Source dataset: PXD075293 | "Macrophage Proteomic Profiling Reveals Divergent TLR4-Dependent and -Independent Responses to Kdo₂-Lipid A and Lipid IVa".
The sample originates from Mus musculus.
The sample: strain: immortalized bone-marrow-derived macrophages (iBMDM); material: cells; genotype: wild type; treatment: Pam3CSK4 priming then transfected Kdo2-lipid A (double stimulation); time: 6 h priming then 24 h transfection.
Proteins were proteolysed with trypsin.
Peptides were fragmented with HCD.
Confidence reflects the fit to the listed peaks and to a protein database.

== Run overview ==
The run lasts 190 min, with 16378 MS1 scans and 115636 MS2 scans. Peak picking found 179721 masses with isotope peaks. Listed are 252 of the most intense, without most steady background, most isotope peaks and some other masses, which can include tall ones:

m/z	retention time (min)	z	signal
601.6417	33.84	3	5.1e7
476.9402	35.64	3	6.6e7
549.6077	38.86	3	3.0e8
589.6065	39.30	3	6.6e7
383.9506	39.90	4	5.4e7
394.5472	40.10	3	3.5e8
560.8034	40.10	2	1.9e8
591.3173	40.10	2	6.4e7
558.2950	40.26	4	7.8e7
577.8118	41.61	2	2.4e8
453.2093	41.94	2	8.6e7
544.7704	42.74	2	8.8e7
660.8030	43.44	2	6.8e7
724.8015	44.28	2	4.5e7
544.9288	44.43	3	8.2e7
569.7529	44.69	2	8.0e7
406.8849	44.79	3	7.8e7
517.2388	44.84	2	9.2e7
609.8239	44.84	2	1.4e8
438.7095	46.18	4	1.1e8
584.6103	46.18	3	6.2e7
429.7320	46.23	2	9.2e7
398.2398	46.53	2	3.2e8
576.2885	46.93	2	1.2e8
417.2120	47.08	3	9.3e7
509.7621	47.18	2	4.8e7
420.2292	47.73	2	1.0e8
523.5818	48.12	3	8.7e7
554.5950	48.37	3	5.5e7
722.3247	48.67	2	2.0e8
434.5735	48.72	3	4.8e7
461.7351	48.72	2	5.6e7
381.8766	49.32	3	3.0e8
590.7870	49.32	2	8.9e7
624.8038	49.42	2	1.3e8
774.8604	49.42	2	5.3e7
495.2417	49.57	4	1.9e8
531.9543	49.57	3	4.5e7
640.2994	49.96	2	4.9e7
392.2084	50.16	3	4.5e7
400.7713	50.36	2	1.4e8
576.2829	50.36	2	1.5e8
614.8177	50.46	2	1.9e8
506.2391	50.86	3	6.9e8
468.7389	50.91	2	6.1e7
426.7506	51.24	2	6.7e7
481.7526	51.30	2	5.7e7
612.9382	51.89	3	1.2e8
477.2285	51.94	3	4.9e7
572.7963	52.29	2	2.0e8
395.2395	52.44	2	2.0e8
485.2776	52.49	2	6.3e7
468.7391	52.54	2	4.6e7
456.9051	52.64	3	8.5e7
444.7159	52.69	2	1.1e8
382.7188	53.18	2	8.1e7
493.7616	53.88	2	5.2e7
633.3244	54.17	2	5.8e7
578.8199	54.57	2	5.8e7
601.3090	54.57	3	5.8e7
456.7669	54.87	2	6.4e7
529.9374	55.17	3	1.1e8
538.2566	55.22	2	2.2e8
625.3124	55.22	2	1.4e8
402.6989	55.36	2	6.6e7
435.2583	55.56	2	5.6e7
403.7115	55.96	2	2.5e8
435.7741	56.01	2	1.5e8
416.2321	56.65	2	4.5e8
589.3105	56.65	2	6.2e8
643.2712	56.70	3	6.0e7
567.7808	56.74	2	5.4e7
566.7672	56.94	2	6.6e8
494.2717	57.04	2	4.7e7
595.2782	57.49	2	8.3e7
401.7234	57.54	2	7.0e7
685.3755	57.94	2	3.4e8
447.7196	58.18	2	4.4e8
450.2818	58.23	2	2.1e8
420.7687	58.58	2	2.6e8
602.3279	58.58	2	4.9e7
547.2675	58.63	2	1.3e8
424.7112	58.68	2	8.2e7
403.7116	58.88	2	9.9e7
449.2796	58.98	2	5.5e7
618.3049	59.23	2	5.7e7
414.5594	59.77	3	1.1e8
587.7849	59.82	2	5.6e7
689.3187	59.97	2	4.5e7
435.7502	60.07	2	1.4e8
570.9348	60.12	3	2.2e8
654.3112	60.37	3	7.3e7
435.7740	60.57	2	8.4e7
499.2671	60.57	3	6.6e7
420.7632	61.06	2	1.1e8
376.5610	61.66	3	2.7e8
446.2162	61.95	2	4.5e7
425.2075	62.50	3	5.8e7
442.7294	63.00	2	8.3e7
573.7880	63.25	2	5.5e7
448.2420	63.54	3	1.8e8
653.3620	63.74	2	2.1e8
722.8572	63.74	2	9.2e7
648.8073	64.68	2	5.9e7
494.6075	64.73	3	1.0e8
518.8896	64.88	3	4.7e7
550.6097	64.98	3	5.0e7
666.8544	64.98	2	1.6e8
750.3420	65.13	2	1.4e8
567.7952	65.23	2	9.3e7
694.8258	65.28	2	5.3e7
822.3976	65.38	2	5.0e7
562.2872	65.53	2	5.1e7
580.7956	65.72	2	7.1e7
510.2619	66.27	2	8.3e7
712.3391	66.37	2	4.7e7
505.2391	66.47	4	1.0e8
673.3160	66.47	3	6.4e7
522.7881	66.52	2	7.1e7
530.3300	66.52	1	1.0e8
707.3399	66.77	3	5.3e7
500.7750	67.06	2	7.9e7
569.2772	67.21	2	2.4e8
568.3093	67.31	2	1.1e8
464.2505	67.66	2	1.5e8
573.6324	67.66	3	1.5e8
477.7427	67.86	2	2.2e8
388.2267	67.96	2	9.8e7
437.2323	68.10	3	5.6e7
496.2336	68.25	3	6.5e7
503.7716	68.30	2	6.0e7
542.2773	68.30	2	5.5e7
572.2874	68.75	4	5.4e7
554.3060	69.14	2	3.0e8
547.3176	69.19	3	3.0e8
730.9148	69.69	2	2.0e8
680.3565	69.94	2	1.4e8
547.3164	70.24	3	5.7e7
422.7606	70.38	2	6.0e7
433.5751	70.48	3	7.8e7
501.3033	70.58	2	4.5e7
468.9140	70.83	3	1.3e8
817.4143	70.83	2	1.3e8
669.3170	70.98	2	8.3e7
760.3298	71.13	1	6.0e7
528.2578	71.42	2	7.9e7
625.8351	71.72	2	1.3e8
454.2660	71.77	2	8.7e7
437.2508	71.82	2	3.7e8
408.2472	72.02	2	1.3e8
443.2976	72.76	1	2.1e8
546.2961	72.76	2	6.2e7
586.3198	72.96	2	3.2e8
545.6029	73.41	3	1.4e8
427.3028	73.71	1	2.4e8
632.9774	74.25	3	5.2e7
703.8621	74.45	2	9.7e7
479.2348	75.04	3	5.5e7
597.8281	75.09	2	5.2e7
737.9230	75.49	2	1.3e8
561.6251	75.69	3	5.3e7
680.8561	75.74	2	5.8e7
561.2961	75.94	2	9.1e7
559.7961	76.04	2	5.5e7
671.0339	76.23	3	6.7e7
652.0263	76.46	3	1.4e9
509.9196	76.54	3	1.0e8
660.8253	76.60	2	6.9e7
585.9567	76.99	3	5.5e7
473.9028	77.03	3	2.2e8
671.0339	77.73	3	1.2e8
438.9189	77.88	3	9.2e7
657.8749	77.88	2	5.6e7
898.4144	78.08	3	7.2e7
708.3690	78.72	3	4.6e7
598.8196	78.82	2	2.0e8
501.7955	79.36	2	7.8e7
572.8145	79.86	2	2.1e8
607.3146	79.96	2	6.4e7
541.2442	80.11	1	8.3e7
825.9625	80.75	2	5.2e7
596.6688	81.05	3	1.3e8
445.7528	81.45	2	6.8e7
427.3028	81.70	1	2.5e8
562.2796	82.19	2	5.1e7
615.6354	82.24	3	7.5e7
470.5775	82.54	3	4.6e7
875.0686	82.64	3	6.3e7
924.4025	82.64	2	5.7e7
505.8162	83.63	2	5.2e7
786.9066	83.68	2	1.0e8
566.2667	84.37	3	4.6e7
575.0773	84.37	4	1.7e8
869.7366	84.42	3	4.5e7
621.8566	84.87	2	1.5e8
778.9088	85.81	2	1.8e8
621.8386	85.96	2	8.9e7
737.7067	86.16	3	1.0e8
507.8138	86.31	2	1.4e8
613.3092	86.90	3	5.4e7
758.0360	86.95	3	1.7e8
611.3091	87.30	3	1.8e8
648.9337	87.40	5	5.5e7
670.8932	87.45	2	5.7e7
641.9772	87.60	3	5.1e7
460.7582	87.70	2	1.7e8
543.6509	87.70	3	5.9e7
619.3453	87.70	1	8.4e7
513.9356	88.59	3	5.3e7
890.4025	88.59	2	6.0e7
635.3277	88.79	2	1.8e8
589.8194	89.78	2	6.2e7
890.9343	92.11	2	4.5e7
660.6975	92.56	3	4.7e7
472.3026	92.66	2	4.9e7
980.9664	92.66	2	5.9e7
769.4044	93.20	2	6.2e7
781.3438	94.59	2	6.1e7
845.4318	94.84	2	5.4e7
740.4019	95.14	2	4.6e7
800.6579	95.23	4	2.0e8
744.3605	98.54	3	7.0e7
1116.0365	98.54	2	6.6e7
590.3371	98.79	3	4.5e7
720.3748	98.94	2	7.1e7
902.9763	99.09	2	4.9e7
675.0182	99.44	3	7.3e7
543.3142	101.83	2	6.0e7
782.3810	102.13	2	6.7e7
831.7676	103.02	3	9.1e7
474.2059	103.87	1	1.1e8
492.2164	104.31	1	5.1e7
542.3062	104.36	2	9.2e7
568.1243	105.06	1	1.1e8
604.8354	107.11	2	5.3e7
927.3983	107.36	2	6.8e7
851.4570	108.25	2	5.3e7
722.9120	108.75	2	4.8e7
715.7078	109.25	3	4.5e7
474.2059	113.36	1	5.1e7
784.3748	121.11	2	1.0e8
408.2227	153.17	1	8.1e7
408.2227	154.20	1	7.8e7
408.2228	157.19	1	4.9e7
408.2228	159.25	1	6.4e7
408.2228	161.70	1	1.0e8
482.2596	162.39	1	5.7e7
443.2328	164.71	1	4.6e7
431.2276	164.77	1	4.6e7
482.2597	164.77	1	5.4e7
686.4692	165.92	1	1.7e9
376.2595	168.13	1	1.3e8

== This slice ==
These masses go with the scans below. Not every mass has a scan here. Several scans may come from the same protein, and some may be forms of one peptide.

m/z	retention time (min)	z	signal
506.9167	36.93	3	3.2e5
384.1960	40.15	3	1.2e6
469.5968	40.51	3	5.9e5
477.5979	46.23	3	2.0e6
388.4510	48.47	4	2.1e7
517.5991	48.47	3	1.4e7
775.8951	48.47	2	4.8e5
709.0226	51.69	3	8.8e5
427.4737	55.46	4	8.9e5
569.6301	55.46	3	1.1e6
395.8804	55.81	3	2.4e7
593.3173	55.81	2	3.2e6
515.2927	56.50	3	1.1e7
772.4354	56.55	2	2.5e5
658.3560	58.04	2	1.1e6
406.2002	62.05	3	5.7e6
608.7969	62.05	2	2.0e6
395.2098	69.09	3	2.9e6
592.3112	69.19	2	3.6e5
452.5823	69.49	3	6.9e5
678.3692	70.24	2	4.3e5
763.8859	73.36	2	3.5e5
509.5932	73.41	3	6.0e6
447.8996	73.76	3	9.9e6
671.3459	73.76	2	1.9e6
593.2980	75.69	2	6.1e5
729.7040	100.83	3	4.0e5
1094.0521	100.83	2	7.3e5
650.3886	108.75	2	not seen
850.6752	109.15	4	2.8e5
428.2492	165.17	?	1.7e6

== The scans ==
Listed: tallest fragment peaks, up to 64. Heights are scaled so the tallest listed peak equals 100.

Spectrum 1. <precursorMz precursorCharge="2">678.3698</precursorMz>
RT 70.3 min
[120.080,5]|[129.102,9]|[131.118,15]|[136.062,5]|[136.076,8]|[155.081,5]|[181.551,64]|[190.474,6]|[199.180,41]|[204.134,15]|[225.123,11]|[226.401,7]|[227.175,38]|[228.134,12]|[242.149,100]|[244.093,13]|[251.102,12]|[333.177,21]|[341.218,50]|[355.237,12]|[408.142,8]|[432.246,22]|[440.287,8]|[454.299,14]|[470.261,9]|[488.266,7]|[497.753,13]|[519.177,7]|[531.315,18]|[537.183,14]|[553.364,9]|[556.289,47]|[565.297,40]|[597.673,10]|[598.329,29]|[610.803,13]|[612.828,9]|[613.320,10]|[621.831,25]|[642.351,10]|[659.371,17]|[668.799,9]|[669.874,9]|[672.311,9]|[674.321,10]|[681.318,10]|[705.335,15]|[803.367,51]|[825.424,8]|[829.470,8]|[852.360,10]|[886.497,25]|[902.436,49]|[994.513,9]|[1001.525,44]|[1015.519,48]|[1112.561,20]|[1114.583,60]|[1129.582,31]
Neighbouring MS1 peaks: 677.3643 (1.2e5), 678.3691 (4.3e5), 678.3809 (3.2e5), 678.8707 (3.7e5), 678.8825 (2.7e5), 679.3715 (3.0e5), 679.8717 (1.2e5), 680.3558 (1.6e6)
Best candidate: IQVLVEADHFK[Carbamidomethyl] - very low or IQVLVEADH[Carbamidomethyl]FK - very low
Positional isomers that this scan does not fully resolve.
Source protein: Galectin-3 (Lgals3, P16110), if the peptide is right
Peak annotations for the first candidate: 204.134: y1 | 488.266: y3 | 674.321: y5 | 803.367: y6 | 902.436: y7 | 1015.519: y8 | 1114.583: y9 | 621.831: y10^2 | 242.149: b2 | 341.218: b3 | 454.299: b4 | 553.364: b5 | 612.828: y10-H2O^2 | 613.320: y10-NH3^2 | 225.123: b2-NH3 | 440.287: internal-QVLV | 120.080: Imm-F

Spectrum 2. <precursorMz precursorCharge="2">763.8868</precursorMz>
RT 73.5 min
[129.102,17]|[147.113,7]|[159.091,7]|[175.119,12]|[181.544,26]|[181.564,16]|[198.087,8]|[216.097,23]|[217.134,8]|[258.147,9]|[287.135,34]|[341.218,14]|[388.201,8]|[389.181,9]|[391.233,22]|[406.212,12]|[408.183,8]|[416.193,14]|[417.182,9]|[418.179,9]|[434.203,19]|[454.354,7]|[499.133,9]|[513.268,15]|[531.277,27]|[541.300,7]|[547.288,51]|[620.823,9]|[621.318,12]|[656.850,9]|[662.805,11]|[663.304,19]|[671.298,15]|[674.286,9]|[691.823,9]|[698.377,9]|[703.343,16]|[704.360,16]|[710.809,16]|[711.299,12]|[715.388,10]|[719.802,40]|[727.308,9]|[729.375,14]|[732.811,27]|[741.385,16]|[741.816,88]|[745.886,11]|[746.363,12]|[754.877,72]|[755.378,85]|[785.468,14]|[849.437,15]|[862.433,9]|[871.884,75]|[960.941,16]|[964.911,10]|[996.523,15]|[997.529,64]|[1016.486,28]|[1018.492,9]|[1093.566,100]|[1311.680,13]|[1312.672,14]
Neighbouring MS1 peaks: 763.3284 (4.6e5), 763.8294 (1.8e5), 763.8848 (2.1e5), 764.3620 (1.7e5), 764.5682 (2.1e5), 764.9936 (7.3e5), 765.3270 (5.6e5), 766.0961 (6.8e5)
Best candidate: QSAFPFESGK[Carbamidomethyl]PFK - low or QSAFPFE[Carbamidomethyl]SGKPFK - very low
Positional isomers that this scan does not fully resolve.
Source protein: Galectin-3 (Lgals3, P16110), if the peptide is right
Peak annotations for the first candidate: 147.113: y1 | 391.233: y3 | 849.437: y7 | 996.523: y8 | 1093.566: y9 | 547.288: y9^2 | 620.823: y10^2 | 1311.680: y11 | 216.097: b2 | 287.135: b3 | 434.203: b4 | 129.102: y1-H2O | 198.087: b2-H2O | 416.193: b4-H2O | 417.182: b4-NH3 | 406.212: a4 | 754.877: precursor-H2O^2 | 755.378: precursor-NH3^2 | 703.343: internal-PFESGK[Carbamidomethyl] | 1312.672: y11 M+1

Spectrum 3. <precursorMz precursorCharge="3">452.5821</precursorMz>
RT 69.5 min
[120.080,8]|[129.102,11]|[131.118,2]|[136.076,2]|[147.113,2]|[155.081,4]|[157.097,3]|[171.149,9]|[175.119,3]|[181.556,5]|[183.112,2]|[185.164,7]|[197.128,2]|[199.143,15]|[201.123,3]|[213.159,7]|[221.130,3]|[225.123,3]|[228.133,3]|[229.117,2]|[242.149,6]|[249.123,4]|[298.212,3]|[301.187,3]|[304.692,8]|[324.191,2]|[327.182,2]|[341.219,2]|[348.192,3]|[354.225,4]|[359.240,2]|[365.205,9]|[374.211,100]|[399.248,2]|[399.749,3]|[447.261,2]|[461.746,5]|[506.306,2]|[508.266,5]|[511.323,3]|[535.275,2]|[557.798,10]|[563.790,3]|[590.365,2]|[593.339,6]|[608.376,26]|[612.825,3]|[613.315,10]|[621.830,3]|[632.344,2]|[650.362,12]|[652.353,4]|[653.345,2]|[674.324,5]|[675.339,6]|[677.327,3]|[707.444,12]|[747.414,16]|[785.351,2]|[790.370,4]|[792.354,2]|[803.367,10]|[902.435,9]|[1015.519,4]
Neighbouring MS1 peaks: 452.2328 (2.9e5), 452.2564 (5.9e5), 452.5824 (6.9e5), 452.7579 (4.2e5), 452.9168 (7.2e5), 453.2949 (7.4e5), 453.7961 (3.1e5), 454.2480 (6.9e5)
Best candidate: IQVLVEADH[Carbamidomethyl]FK - low or IQVLVEAD[Carbamidomethyl]HFK - very low
Positional isomers that this scan does not fully resolve.
Source protein: Galectin-3 (Lgals3, P16110), if the peptide is right
Peak annotations for the first candidate: 147.113: y1 | 674.324: y5 | 803.367: y6 | 902.435: y7 | 1015.519: y8 | 508.266: y8^2 | 557.798: y9^2 | 621.830: y10^2 | 242.149: b2 | 341.219: b3 | 129.102: y1-H2O | 785.351: y6-H2O | 612.825: y10-H2O^2 | 613.315: y10-NH3^2 | 225.123: b2-NH3 | 324.191: b3-NH3 | 120.080: Imm-F

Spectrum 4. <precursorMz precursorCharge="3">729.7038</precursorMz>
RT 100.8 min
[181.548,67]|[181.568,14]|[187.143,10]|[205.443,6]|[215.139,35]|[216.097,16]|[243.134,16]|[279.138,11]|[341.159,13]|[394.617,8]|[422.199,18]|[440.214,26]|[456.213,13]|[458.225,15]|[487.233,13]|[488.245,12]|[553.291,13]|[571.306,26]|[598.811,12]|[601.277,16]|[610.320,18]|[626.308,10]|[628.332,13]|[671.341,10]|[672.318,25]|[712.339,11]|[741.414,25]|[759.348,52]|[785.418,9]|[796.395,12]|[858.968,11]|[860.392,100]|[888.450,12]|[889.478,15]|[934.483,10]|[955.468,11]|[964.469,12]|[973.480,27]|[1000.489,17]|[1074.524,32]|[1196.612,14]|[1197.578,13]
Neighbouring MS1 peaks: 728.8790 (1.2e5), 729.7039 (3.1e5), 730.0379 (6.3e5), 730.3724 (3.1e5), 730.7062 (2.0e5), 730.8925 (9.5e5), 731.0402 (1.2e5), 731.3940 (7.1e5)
Best candidate: EISQLGISGDITLTSANHAM[Oxidation]I - very high
Source protein: Galectin-3 (Lgals3, P16110)
Peak annotations: 279.138: y2 | 487.233: y4 | 601.277: y5 | 672.318: y6 | 759.348: y7 | 860.392: y8 | 973.480: y9 | 1074.524: y10 | 243.134: b2 | 458.225: b4 | 571.306: b5 | 628.332: b6 | 741.414: b7 | 1000.489: b10 | 796.395: y8-CH4SO | 955.468: y9-H2O | 964.469: y19-NH3^2 | 440.214: b4-H2O | 553.291: b5-H2O | 610.320: b6-H2O | 1196.612: b12-H2O | 215.139: a2 | 216.097: internal-SQ

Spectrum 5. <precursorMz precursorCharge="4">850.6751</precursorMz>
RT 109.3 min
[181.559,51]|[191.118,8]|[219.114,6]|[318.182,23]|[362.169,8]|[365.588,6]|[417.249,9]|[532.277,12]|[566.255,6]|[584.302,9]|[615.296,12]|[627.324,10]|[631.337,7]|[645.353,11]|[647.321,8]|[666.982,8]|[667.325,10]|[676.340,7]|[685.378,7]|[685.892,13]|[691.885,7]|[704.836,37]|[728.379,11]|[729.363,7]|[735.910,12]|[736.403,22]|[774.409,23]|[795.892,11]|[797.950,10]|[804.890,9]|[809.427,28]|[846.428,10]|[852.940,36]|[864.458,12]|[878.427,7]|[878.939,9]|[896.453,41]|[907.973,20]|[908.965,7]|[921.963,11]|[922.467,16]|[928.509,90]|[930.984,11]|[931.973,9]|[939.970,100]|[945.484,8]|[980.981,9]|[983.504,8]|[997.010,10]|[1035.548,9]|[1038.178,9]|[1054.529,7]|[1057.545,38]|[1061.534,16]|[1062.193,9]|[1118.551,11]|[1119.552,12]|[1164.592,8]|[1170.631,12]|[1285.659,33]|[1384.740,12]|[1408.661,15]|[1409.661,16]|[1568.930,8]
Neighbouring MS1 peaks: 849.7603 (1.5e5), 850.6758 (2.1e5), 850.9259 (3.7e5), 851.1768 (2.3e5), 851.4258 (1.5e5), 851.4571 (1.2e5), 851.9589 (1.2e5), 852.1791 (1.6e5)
Best candidate: AFAM[Dioxidation]IIDKLEEDISSSM[Oxidation]TNSTAASRPPVTLR - low
Source protein: Poly(rC)-binding protein 2 (Pcbp2, Q61990), if the peptide is right
Peak annotations: 685.378: y13^2 | 735.910: y14^2 | 809.427: y15^2 | 852.940: y16^2 | 896.453: y17^2 | 939.970: y18^2 | 1118.551: y21^2 | 945.484: y26^3 | 219.114: b2 | 566.255: b5 | 922.467: b8 | 1035.548: b9 | 1164.592: b10 | 647.321: b11^2 | 1408.661: b12 | 704.836: b12^2 | 804.890: b14^2 | 1038.178: b29^3 | 864.458: y17-CH4SO^2 | 907.973: y18-CH4SO^2 | 795.892: b14-H2O^2 | 191.118: a2 | 846.428: precursor-NH3^4 | 1409.661: b12 M+1

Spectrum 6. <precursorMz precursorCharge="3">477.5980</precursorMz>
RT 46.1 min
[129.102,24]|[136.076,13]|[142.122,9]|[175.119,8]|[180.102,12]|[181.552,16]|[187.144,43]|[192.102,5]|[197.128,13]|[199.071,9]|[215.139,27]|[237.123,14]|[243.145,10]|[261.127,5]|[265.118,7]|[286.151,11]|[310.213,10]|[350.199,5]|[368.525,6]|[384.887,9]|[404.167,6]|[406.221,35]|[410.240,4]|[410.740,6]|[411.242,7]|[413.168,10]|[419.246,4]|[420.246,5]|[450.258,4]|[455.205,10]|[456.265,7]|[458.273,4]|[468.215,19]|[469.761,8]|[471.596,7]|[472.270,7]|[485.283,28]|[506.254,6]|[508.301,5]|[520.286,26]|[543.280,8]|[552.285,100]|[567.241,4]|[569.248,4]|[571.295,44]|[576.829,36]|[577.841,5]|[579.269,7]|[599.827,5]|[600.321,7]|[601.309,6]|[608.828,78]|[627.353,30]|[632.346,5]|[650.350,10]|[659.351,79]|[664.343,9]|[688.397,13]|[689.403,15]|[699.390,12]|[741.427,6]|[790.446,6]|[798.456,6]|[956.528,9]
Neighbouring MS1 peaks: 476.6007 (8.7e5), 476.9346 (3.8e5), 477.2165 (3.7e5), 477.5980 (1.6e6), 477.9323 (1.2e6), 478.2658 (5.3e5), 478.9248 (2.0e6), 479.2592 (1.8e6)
Best candidate: ITIM[Oxidation]GTVKPNANR - very high
Source protein: Galectin-3 (Lgals3, P16110)
Peak annotations: 175.119: y1 | 571.295: y5 | 286.151: y5^2 | 699.390: y6 | 350.199: y6^2 | 798.456: y7 | 450.258: y8^2 | 956.528: y9 | 552.285: y10^2 | 368.525: y10^3 | 608.828: y11^2 | 406.221: y11^3 | 659.351: y12^2 | 215.139: b2 | 469.761: y9-H2O^2 | 520.286: y10-CH4SO^2 | 543.280: y10-H2O^2 | 576.829: y11-CH4SO^2 | 599.827: y11-H2O^2 | 627.353: y12-CH4SO^2 | 650.350: y12-H2O^2 | 197.128: b2-H2O | 310.213: b3-H2O | 187.144: a2 | 456.265: precursor-CH4SO^3 | 471.596: precursor-H2O^3 | 261.127: internal-IM[Oxidation]

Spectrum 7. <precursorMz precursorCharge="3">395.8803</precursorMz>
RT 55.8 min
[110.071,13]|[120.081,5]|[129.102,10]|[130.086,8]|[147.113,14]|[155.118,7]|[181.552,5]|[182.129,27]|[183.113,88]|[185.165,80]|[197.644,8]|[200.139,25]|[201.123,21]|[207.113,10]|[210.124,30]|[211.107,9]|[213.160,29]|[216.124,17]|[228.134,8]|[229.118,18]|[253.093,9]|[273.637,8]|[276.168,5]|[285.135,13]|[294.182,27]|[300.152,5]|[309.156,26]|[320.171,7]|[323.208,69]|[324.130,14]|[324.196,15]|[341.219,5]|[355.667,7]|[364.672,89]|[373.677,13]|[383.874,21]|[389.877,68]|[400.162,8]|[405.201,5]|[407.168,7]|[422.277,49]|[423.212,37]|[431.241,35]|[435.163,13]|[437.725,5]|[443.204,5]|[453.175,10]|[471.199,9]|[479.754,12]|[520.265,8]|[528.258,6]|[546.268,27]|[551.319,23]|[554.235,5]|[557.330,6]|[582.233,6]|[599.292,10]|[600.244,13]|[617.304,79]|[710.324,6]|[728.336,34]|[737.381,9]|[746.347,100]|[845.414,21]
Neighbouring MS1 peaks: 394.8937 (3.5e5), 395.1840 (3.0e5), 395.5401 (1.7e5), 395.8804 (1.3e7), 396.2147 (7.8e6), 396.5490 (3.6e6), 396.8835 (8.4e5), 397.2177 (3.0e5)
Best candidate: QVLVEADHFK - very high
Source protein: Galectin-3 (Lgals3, P16110)
Peak annotations: 147.113: y1 | 294.182: y2 | 431.241: y3 | 216.124: y3^2 | 546.268: y4 | 273.637: y4^2 | 617.304: y5 | 309.156: y5^2 | 746.347: y6 | 373.677: y6^2 | 845.414: y7 | 423.212: y7^2 | 479.754: y8^2 | 320.171: y8^3 | 228.134: b2 | 341.219: b3 | 520.265: b9^2 | 129.102: y1-H2O | 130.086: y1-NH3 | 528.258: y4-H2O | 599.292: y5-H2O | 300.152: y5-H2O^2 | 728.336: y6-H2O | 364.672: y6-H2O^2 | 210.124: b2-H2O | 211.107: b2-NH3 | 323.208: b3-H2O | 324.196: b3-NH3 | 422.277: b4-H2O | 551.319: b5-H2O | 737.381: b7-H2O | 437.725: b8-H2O^2 | 200.139: a2 | 389.877: precursor-H2O^3 | 185.165: internal-VL-CO | 201.123: internal-VE-CO | 213.160: internal-VL | 229.118: internal-VE | 253.093: internal-DH | 285.135: internal-HF | 324.130: internal-ADH | 400.162: internal-DHF | 453.175: internal-EADH | 471.199: internal-ADHF | 110.071: Imm-H | 120.081: Imm-F

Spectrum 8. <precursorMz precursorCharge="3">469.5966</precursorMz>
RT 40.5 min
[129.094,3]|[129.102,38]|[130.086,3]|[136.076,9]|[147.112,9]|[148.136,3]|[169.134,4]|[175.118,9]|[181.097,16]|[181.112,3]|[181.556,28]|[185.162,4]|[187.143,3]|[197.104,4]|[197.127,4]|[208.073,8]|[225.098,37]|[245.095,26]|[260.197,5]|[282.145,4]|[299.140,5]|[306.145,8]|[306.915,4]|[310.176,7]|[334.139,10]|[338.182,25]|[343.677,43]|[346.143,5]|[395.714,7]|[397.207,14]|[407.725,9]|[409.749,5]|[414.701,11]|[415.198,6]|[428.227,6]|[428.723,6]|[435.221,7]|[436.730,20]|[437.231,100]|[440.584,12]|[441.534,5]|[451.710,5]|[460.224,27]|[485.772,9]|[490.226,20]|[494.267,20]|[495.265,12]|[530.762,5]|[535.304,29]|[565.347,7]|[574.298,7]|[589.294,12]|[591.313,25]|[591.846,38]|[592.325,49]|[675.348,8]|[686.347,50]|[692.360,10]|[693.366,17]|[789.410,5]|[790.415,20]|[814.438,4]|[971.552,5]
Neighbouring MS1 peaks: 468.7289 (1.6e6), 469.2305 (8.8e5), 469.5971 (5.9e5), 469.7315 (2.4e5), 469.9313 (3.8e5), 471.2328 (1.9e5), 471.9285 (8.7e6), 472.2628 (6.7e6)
Best candidate: SHLVGVKPVEADR - very high
Source protein: Protein transport protein Sec16A (Sec16a, E9QAT4)
Peak annotations: 175.118: y1 | 181.097: y3^2 | 490.226: y4 | 589.294: y5 | 686.347: y6 | 343.677: y6^2 | 814.438: y7 | 407.725: y7^2 | 485.772: y9^2 | 535.304: y10^2 | 591.846: y11^2 | 440.584: y12^3 | 225.098: b2 | 338.182: b3 | 494.267: b5 | 409.749: b8^2 | 197.104: a2
Apparently also in the isolation window: M[Oxidation]PTPPSYK (2+, m/z 468.73): 147.112: y1 | 245.095: b2 | 310.176: y2 | 346.143: b3 | 397.207: y3 | 591.313: y5 | 692.360: y6 | 789.410: y7

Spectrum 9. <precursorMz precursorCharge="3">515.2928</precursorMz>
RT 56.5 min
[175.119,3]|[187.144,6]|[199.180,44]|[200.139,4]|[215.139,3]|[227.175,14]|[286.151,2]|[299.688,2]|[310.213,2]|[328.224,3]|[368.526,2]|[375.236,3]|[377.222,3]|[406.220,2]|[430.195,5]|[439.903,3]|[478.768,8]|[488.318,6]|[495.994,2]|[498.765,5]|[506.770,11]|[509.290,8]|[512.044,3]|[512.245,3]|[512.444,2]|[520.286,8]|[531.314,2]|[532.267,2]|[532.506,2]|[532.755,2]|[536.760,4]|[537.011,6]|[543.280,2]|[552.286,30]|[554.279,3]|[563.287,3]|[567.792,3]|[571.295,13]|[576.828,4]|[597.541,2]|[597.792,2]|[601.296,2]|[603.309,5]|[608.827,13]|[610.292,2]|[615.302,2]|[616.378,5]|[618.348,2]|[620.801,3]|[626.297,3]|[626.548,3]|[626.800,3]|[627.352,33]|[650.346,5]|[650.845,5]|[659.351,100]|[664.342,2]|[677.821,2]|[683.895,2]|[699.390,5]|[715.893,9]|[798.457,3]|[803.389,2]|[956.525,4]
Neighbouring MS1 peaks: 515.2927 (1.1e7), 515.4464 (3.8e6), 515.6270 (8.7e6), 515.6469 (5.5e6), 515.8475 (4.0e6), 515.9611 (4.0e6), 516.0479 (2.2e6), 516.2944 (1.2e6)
Compared with scan 6, this peptide measures about 113.08 Da heavier. Recurring here: scan 6's y5^2, y6, y7, y9, y10^2, y11^2, y11^3 and y12^2. Shifted by that mass: scan 6's b2 to 328.224 (b3 here).
Best candidate: LITIM[Oxidation]GTVKPNANR - very high
Source protein: Galectin-3 (Lgals3, P16110)
Peak annotations: 175.119: y1 | 571.295: y5 | 286.151: y5^2 | 699.390: y6 | 798.457: y7 | 956.525: y9 | 478.768: y9^2 | 552.286: y10^2 | 608.827: y11^2 | 406.220: y11^3 | 659.351: y12^2 | 439.903: y12^3 | 715.893: y13^2 | 227.175: b2 | 328.224: b3 | 520.286: y10-CH4SO^2 | 543.280: y10-H2O^2 | 576.828: y11-CH4SO^2 | 650.346: y12-H2O^2 | 683.895: y13-CH4SO^2 | 310.213: b3-H2O | 627.352: b6-H2O | 199.180: a2 | 509.290: precursor-H2O^3 | 187.144: internal-IT-CO | 215.139: internal-IT | 650.845: y12-H2O^2 M+1

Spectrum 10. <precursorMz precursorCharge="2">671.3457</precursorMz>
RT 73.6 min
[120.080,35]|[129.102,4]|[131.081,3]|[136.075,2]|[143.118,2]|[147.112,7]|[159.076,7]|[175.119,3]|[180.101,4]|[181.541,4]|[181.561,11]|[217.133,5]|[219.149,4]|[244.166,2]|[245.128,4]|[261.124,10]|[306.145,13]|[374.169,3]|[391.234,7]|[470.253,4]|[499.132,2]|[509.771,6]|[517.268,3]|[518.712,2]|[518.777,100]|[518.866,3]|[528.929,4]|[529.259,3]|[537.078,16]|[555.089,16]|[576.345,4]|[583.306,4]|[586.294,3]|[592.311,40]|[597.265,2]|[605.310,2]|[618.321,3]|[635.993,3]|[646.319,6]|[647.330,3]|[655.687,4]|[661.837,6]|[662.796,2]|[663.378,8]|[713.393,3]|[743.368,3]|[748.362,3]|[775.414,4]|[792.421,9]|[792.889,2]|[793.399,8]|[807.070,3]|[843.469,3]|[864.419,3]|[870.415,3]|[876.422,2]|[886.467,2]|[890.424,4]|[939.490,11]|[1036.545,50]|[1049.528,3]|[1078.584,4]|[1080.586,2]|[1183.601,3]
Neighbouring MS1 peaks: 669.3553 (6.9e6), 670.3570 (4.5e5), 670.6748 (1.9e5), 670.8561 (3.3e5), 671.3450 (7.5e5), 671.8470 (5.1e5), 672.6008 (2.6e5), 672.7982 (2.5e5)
Best candidate: SAFPFESGKPFK - very high
Source protein: Galectin-3 (Lgals3, P16110)
Peak annotations: 147.112: y1 | 391.234: y3 | 576.345: y5 | 663.378: y6 | 792.421: y7 | 939.490: y8 | 470.253: y8^2 | 1036.545: y9 | 518.777: y9^2 | 1183.601: y10 | 592.311: y10^2 | 159.076: b2 | 306.145: b3 | 129.102: y1-H2O | 509.771: y9-H2O^2 | 583.306: y10-H2O^2 | 131.081: a2 | 217.133: internal-FP-CO | 245.128: internal-FP | 374.169: internal-PFE | 646.319: internal-PFESGK | 120.080: Imm-F

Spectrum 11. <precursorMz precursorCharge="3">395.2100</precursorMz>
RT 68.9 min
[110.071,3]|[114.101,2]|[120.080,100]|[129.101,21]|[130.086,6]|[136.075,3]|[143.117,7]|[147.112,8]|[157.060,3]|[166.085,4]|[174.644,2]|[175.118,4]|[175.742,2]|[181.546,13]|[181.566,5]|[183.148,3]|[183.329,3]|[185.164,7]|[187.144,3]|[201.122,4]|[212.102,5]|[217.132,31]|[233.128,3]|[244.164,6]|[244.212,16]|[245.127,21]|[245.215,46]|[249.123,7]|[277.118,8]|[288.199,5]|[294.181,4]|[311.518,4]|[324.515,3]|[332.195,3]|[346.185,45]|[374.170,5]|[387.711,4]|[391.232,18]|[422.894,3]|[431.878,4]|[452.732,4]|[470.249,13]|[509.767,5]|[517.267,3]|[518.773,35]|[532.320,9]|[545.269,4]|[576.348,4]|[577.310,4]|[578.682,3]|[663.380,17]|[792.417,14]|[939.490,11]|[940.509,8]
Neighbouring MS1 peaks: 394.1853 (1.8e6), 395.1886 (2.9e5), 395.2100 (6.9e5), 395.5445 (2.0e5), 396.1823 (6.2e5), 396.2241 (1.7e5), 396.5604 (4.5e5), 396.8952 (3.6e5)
Relative to scan 10, the neutral mass is about 158.07 Da lighter. Recurring here: that scan's y1, y3, y5, y6, y7, y8, y8^2 and y9^2.
Best candidate: FPFESGKPFK - very high
Source protein: Galectin-3 (Lgals3, P16110)
Peak annotations: 147.112: y1 | 294.181: y2 | 391.232: y3 | 576.348: y5 | 663.380: y6 | 332.195: y6^2 | 792.417: y7 | 939.490: y8 | 470.249: y8^2 | 518.773: y9^2 | 346.185: y9^3 | 245.127: b2 | 129.101: y1-H2O | 130.086: y1-NH3 | 387.711: y7-H2O^2 | 509.767: y9-H2O^2 | 217.132: a2 | 249.123: internal-FE-CO | 277.118: internal-FE | 374.170: internal-PFE | 120.080: Imm-F

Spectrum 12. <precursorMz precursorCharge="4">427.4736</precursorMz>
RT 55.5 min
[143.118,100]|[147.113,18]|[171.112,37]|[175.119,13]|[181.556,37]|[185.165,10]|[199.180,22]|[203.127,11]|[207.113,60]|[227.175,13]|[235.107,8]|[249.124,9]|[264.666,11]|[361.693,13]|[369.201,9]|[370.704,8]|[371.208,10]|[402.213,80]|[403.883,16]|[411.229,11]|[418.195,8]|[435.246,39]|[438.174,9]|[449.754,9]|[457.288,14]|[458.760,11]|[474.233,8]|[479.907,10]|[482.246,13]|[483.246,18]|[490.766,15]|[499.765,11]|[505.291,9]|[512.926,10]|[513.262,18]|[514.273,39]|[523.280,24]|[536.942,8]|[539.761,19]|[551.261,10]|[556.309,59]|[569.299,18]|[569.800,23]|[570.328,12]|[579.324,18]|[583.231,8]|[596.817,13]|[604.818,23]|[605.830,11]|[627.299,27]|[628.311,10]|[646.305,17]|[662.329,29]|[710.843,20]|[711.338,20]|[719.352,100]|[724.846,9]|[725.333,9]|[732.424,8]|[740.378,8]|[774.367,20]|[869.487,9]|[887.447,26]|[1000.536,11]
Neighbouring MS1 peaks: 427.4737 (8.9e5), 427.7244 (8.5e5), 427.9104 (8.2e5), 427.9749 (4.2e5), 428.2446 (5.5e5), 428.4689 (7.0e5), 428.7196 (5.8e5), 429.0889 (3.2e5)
Best candidate: VAVNDAHLLQYNH[Carbamidomethyl]R - high
Source protein: Galectin-3 (Lgals3, P16110)
Peak annotations: 175.119: y1 | 369.201: y2 | 483.246: y3 | 646.305: y4 | 774.367: y5 | 887.447: y6 | 1000.536: y7 | 569.299: y8^2 | 604.818: y9^2 | 662.329: y10^2 | 719.352: y11^2 | 479.907: y11^3 | 512.926: y12^3 | 171.112: b2 | 710.843: y11-NH3^2 | 143.118: a2 | 199.180: internal-LL-CO | 227.175: internal-LL | 438.174: internal-NDAH | 513.262: y12^3 M+1 | 569.800: y8^2 M+1

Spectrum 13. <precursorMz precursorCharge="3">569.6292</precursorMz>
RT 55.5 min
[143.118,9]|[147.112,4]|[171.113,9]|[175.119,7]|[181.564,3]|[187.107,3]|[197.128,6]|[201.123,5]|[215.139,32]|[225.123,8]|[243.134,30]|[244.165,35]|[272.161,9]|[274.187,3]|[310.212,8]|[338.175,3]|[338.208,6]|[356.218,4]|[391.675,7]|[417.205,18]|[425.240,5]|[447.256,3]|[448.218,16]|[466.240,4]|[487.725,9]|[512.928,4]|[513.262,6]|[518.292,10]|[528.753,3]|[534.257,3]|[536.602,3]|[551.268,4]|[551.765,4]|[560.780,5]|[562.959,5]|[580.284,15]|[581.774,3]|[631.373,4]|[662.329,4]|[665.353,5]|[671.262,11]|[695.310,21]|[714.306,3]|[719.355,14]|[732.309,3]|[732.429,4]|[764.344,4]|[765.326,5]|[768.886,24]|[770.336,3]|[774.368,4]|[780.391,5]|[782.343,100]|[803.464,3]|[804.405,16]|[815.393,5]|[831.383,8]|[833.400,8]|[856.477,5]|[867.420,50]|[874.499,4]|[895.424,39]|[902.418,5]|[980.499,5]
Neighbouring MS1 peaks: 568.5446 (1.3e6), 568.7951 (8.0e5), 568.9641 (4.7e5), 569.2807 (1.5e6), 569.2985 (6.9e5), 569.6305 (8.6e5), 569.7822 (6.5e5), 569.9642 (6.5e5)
Best candidate: VAVNDAHLLQYNH[Carbamidomethyl]R - very low
Source protein: Galectin-3 (Lgals3, P16110), if the peptide is right
Peak annotations: 175.119: y1 | 774.368: y5 | 662.329: y10^2 | 719.355: y11^2 | 768.886: y12^2 | 512.928: y12^3 | 804.405: y13^2 | 536.602: y13^3 | 171.113: b2 | 560.780: y8-NH3^2 | 143.118: a2 | 513.262: y12^3 M+1

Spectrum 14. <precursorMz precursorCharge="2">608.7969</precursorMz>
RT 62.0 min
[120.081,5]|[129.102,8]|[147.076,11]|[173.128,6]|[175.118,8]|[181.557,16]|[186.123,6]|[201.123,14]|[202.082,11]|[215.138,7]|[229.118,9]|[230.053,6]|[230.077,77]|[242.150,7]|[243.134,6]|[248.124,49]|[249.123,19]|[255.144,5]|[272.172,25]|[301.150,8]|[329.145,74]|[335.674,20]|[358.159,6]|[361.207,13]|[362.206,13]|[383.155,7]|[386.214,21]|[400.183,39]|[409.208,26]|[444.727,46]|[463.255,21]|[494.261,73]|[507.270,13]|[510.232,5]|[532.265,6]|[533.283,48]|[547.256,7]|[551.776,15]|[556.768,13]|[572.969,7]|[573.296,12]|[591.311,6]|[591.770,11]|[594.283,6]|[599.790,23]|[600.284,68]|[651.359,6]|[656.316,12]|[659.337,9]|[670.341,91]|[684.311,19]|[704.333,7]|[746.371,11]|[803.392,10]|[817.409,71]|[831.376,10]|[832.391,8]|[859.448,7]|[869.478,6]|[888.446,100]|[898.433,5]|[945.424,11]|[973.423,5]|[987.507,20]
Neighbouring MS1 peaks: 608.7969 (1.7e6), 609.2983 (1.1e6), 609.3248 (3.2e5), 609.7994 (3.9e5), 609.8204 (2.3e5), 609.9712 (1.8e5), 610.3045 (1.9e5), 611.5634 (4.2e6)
Best candidate: NDVAFHFNPR - very high
Source protein: Galectin-3 (Lgals3, P16110)
Peak annotations: 175.118: y1 | 272.172: y2 | 386.214: y3 | 533.283: y4 | 670.341: y5 | 335.674: y5^2 | 817.409: y6 | 409.208: y6^2 | 888.446: y7 | 444.727: y7^2 | 987.507: y8 | 494.261: y8^2 | 551.776: y9^2 | 230.077: b2 | 329.145: b3 | 400.183: b4 | 547.256: b5 | 684.311: b6 | 831.376: b7 | 945.424: b8 | 255.144: y2-NH3 | 383.155: b4-NH3 | 202.082: a2 | 301.150: a3 | 656.316: a6 | 599.790: precursor-H2O^2 | 600.284: precursor-NH3^2 | 120.081: Imm-F

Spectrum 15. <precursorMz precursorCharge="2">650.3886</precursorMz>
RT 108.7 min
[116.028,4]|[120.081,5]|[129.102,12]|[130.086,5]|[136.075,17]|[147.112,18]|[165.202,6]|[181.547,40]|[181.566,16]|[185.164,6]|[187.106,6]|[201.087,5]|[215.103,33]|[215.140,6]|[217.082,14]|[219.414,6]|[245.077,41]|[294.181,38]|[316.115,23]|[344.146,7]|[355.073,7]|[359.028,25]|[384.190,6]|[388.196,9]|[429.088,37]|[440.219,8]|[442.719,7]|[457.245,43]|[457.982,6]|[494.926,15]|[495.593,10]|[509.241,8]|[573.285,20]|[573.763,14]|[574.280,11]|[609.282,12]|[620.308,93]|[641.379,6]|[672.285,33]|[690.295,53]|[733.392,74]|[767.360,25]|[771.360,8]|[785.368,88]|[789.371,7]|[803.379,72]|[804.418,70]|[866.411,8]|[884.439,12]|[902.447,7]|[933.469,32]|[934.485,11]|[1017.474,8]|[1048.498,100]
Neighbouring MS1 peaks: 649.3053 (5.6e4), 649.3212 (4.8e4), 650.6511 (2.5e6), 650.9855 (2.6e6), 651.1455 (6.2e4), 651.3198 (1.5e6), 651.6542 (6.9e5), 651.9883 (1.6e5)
Best candidate: not identified
Part of the spectrum fits: ETKDTDIVDEAIYYFK (3+, m/z 650.65): 147.112: y1 | 294.181: y2 | 457.245: y3 | 620.308: y4 | 690.295: b6 | 733.392: y5 | 803.379: b7 | 902.447: b8 | 933.469: y7 | 1017.474: b9 | 1048.498: y8

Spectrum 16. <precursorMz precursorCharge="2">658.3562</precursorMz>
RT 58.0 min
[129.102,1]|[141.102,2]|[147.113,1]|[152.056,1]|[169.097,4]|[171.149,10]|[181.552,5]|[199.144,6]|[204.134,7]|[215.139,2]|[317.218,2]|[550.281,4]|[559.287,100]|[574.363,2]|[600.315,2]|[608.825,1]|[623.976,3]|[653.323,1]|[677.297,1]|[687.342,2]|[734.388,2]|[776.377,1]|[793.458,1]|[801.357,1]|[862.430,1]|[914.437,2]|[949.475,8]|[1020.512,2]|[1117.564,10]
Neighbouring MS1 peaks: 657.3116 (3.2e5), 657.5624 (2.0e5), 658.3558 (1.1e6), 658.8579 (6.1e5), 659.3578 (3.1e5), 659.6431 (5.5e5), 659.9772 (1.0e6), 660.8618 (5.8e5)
Best candidate: VVPASQC[Carbamidomethyl]GSLIGK - very high
Source protein: Poly(rC)-binding protein 2 (Pcbp2, Q61990) (or a close relative)
Peak annotations: 147.113: y1 | 204.134: y2 | 317.218: y3 | 734.388: y7 | 949.475: y9 | 1020.512: y10 | 1117.564: y11 | 559.287: y11^2 | 608.825: y12^2 | 199.144: b2 | 129.102: y1-H2O | 550.281: y11-H2O^2 | 171.149: a2 | 141.102: internal-PA-CO | 169.097: internal-PA

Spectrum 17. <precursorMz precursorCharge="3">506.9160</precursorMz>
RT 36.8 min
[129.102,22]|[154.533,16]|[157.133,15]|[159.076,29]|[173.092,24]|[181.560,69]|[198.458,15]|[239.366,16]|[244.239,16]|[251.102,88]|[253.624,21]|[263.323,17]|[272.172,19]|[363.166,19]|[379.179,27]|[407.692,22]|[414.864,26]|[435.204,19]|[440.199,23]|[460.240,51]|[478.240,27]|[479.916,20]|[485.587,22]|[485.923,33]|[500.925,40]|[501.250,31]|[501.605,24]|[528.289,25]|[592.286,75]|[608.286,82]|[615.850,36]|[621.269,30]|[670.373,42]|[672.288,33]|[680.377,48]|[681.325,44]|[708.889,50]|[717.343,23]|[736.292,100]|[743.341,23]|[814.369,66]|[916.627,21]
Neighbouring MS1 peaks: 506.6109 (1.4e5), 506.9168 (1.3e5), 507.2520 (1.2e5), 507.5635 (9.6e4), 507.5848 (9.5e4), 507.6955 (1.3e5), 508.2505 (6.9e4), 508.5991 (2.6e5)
Best candidate: THSTTSQAINVGM[Oxidation]R - high
Source protein: Zinc phosphodiesterase ELAC protein 2 (Elac2, Q80Y81)
Peak annotations: 379.179: y3 | 478.240: y4 | 592.286: y5 | 743.341: b7 | 814.369: b8 | 407.692: b8^2 | 528.289: y5-CH4SO | 363.166: b7-H2O^2 | 485.587: precursor-CH4SO^3 | 501.250: precursor-NH3^3 | 485.923: precursor-CH4SO^3 M+1

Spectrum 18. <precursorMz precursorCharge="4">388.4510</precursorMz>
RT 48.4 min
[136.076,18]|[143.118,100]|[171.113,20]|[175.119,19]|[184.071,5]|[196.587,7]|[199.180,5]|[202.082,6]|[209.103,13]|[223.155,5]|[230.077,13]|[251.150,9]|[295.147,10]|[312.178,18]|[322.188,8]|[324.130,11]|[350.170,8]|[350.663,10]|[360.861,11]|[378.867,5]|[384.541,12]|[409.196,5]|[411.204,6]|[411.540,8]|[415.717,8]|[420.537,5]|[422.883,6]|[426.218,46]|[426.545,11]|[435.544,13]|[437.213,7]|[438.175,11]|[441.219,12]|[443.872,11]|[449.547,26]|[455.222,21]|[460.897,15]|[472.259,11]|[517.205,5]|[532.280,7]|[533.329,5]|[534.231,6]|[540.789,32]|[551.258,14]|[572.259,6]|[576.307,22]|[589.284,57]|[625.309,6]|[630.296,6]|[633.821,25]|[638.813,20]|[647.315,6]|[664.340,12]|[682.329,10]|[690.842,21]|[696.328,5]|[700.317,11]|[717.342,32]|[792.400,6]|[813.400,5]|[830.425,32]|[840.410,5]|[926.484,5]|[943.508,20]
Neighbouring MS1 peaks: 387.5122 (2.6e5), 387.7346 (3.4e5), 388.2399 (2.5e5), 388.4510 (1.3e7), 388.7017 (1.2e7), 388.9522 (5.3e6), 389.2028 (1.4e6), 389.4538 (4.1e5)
Best candidate: AVNDAHLLQYNHR - very high
Source protein: Galectin-3 (Lgals3, P16110)
Peak annotations: 175.119: y1 | 312.178: y2 | 426.218: y3 | 589.284: y4 | 295.147: y4^2 | 717.342: y5 | 830.425: y6 | 415.717: y6^2 | 943.508: y7 | 472.259: y7^2 | 540.789: y8^2 | 360.861: y8^3 | 576.307: y9^2 | 384.541: y9^3 | 633.821: y10^2 | 422.883: y10^3 | 690.842: y11^2 | 460.897: y11^3 | 171.113: b2 | 409.196: y3-NH3 | 572.259: y4-NH3 | 700.317: y5-NH3 | 350.663: y5-NH3^2 | 813.400: y6-NH3 | 926.484: y7-NH3 | 532.280: y8-NH3^2 | 625.309: y10-NH3^2 | 682.329: y11-NH3^2 | 143.118: a2 | 202.082: internal-ND-CO | 209.103: internal-AH | 223.155: internal-HL-CO | 230.077: internal-ND | 251.150: internal-HL | 322.188: internal-AHL | 324.130: internal-DAH | 437.213: internal-DAHL | 438.175: internal-NDAH | 136.076: Imm-Y

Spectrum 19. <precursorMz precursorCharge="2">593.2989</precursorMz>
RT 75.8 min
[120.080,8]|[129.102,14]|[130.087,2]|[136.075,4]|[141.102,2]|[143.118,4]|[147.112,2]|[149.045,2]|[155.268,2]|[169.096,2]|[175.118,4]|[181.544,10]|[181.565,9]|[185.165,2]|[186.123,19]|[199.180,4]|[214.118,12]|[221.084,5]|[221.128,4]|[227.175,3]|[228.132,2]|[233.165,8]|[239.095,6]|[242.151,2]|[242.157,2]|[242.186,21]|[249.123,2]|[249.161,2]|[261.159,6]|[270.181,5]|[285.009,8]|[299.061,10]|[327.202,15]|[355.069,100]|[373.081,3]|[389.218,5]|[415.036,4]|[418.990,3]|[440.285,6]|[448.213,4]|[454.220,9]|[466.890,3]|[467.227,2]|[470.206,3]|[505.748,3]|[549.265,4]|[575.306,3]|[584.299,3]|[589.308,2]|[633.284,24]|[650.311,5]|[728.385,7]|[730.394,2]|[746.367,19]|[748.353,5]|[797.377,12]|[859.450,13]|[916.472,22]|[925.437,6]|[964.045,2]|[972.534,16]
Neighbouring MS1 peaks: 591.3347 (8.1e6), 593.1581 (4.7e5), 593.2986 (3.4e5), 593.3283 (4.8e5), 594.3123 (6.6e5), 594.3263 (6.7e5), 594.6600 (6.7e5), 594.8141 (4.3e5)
Best candidate: FLQFTTGTDR - very high
Source protein: Ubiquitin-protein ligase E3A (Ube3a, O08759)
Peak annotations: 175.118: y1 | 448.213: y4 | 549.265: y5 | 650.311: y6 | 797.377: y7 | 925.437: y8 | 261.159: b2 | 389.218: b3 | 633.284: y6-NH3 | 454.220: y8-H2O^2 | 233.165: a2 | 120.080: Imm-F

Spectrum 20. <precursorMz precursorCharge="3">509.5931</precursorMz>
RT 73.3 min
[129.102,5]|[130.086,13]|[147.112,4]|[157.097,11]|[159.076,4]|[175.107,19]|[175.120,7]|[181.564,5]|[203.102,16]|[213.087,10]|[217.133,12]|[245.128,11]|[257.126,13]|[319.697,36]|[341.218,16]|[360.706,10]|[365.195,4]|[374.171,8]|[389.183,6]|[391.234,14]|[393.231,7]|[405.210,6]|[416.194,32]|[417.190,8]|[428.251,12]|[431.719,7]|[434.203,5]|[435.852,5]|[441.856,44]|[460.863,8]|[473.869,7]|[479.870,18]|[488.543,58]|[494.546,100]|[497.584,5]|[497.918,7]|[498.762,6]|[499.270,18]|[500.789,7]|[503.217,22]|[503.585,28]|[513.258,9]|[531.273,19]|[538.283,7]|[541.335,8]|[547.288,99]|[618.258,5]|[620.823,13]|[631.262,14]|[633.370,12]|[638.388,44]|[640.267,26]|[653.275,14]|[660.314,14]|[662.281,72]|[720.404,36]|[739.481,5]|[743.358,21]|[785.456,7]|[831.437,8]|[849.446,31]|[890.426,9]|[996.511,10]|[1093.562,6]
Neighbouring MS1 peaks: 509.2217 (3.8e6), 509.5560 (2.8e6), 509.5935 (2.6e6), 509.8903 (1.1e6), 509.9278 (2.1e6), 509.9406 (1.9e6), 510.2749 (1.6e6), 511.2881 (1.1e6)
Best candidate: QSAFPFESGK[Carbamidomethyl]PFK - moderate
Source protein: Galectin-3 (Lgals3, P16110), if the peptide is right
Peak annotations: 147.112: y1 | 391.234: y3 | 633.370: y5 | 720.404: y6 | 360.706: y6^2 | 849.446: y7 | 996.511: y8 | 498.762: y8^2 | 1093.562: y9 | 547.288: y9^2 | 620.823: y10^2 | 434.203: b4 | 129.102: y1-H2O | 130.086: y1-NH3 | 831.437: y7-H2O | 538.283: y9-H2O^2 | 416.194: b4-H2O | 660.314: b6-H2O | 503.585: precursor-H2O^3 | 374.171: internal-PFE

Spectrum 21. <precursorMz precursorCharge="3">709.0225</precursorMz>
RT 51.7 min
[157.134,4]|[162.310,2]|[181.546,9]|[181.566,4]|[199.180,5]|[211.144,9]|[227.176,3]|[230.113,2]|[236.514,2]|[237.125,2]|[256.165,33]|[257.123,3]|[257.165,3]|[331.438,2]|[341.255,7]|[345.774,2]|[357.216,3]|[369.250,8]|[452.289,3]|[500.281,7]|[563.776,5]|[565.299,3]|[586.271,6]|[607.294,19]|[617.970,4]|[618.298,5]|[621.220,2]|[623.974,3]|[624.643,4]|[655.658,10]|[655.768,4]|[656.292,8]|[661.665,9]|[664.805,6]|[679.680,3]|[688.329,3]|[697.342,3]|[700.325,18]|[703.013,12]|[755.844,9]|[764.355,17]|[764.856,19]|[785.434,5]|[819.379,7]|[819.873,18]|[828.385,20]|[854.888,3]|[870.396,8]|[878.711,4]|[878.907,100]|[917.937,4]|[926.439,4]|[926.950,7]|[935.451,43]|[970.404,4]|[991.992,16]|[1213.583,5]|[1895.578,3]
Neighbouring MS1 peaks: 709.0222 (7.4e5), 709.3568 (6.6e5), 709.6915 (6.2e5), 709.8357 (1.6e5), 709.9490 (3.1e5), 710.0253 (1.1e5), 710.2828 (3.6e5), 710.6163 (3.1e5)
Best candidate: AALLTQQADSPEDREPQQK - very high
Source protein: Zinc phosphodiesterase ELAC protein 2 (Elac2, Q80Y81)
Peak annotations: 500.281: y4 | 563.776: y9^2 | 1213.583: y10 | 607.294: y10^2 | 664.805: y11^2 | 700.325: y12^2 | 764.355: y13^2 | 828.385: y14^2 | 878.907: y15^2 | 935.451: y16^2 | 623.974: y16^3 | 991.992: y17^2 | 661.665: y17^3 | 256.165: b3 | 369.250: b4 | 656.292: y11-NH3^2 | 755.844: y13-NH3^2 | 819.379: y14-H2O^2 | 819.873: y14-NH3^2 | 870.396: y15-NH3^2 | 926.439: y16-H2O^2 | 452.289: b5-H2O | 341.255: a4 | 703.013: precursor-H2O^3 | 199.180: internal-LL-CO | 227.176: internal-LL | 230.113: internal-TQ | 257.123: internal-QQ | 764.856: y13^2 M+1

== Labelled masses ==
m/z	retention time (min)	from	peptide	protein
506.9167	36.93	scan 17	THSTTSQAINVGM[Oxidation]R	Elac2
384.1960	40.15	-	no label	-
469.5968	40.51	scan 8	SHLVGVKPVEADR	Sec16a
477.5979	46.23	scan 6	ITIM[Oxidation]GTVKPNANR	Lgals3
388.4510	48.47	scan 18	AVNDAHLLQYNHR	Lgals3
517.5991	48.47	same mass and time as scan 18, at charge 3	AVNDAHLLQYNHR	Lgals3
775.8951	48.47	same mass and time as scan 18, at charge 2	AVNDAHLLQYNHR	Lgals3
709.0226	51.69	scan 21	AALLTQQADSPEDREPQQK	Elac2
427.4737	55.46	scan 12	VAVNDAHLLQYNH[Carbamidomethyl]R	Lgals3
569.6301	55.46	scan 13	VAVNDAHLLQYNH[Carbamidomethyl]R (only a guess)	Lgals3, if the peptide is right
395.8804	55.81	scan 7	QVLVEADHFK	Lgals3
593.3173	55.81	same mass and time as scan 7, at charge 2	QVLVEADHFK	Lgals3
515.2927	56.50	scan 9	LITIM[Oxidation]GTVKPNANR	Lgals3
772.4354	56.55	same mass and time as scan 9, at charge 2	LITIM[Oxidation]GTVKPNANR	Lgals3
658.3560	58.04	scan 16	VVPASQC[Carbamidomethyl]GSLIGK	Pcbp2 (or a close relative)
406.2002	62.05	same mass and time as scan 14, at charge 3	NDVAFHFNPR	Lgals3
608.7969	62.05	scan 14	NDVAFHFNPR	Lgals3
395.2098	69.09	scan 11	FPFESGKPFK	Lgals3
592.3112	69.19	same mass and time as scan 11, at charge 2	FPFESGKPFK	Lgals3
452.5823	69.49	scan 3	IQVLVEADH[Carbamidomethyl]FK (only a guess)	Lgals3, if the peptide is right
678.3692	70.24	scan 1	IQVLVEADHFK[Carbamidomethyl] (only a guess)	Lgals3, if the peptide is right
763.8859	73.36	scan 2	QSAFPFESGK[Carbamidomethyl]PFK (only a guess)	Lgals3, if the peptide is right
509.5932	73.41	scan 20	QSAFPFESGK[Carbamidomethyl]PFK (uncertain)	Lgals3, if the peptide is right
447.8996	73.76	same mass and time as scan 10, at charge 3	SAFPFESGKPFK	Lgals3
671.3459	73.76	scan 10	SAFPFESGKPFK	Lgals3
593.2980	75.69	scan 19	FLQFTTGTDR	Ube3a
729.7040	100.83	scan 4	EISQLGISGDITLTSANHAM[Oxidation]I	Lgals3
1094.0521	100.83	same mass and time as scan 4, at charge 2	EISQLGISGDITLTSANHAM[Oxidation]I	Lgals3
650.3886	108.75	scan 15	no label	-
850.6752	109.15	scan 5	AFAM[Dioxidation]IIDKLEEDISSSM[Oxidation]TNSTAASRPPVTLR (only a guess)	Pcbp2, if the peptide is right
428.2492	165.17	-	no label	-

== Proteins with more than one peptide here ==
- Scans 4, 6, 7, 9, 10, 11, 12, 14 and 18: 9 peptides of Galectin-3 (Lgals3, P16110). These scans cover residues 145-158, 167-176, 202-213, 215-238 and 244-264 of its 264 residues. Scans 1, 2, 3, 13 and 20 may belong here too.
- Scans 17 and 21: 2 peptides of Zinc phosphodiesterase ELAC protein 2 (Elac2, Q80Y81). These scans cover residues 697-710 and 788-806 of its 831 residues.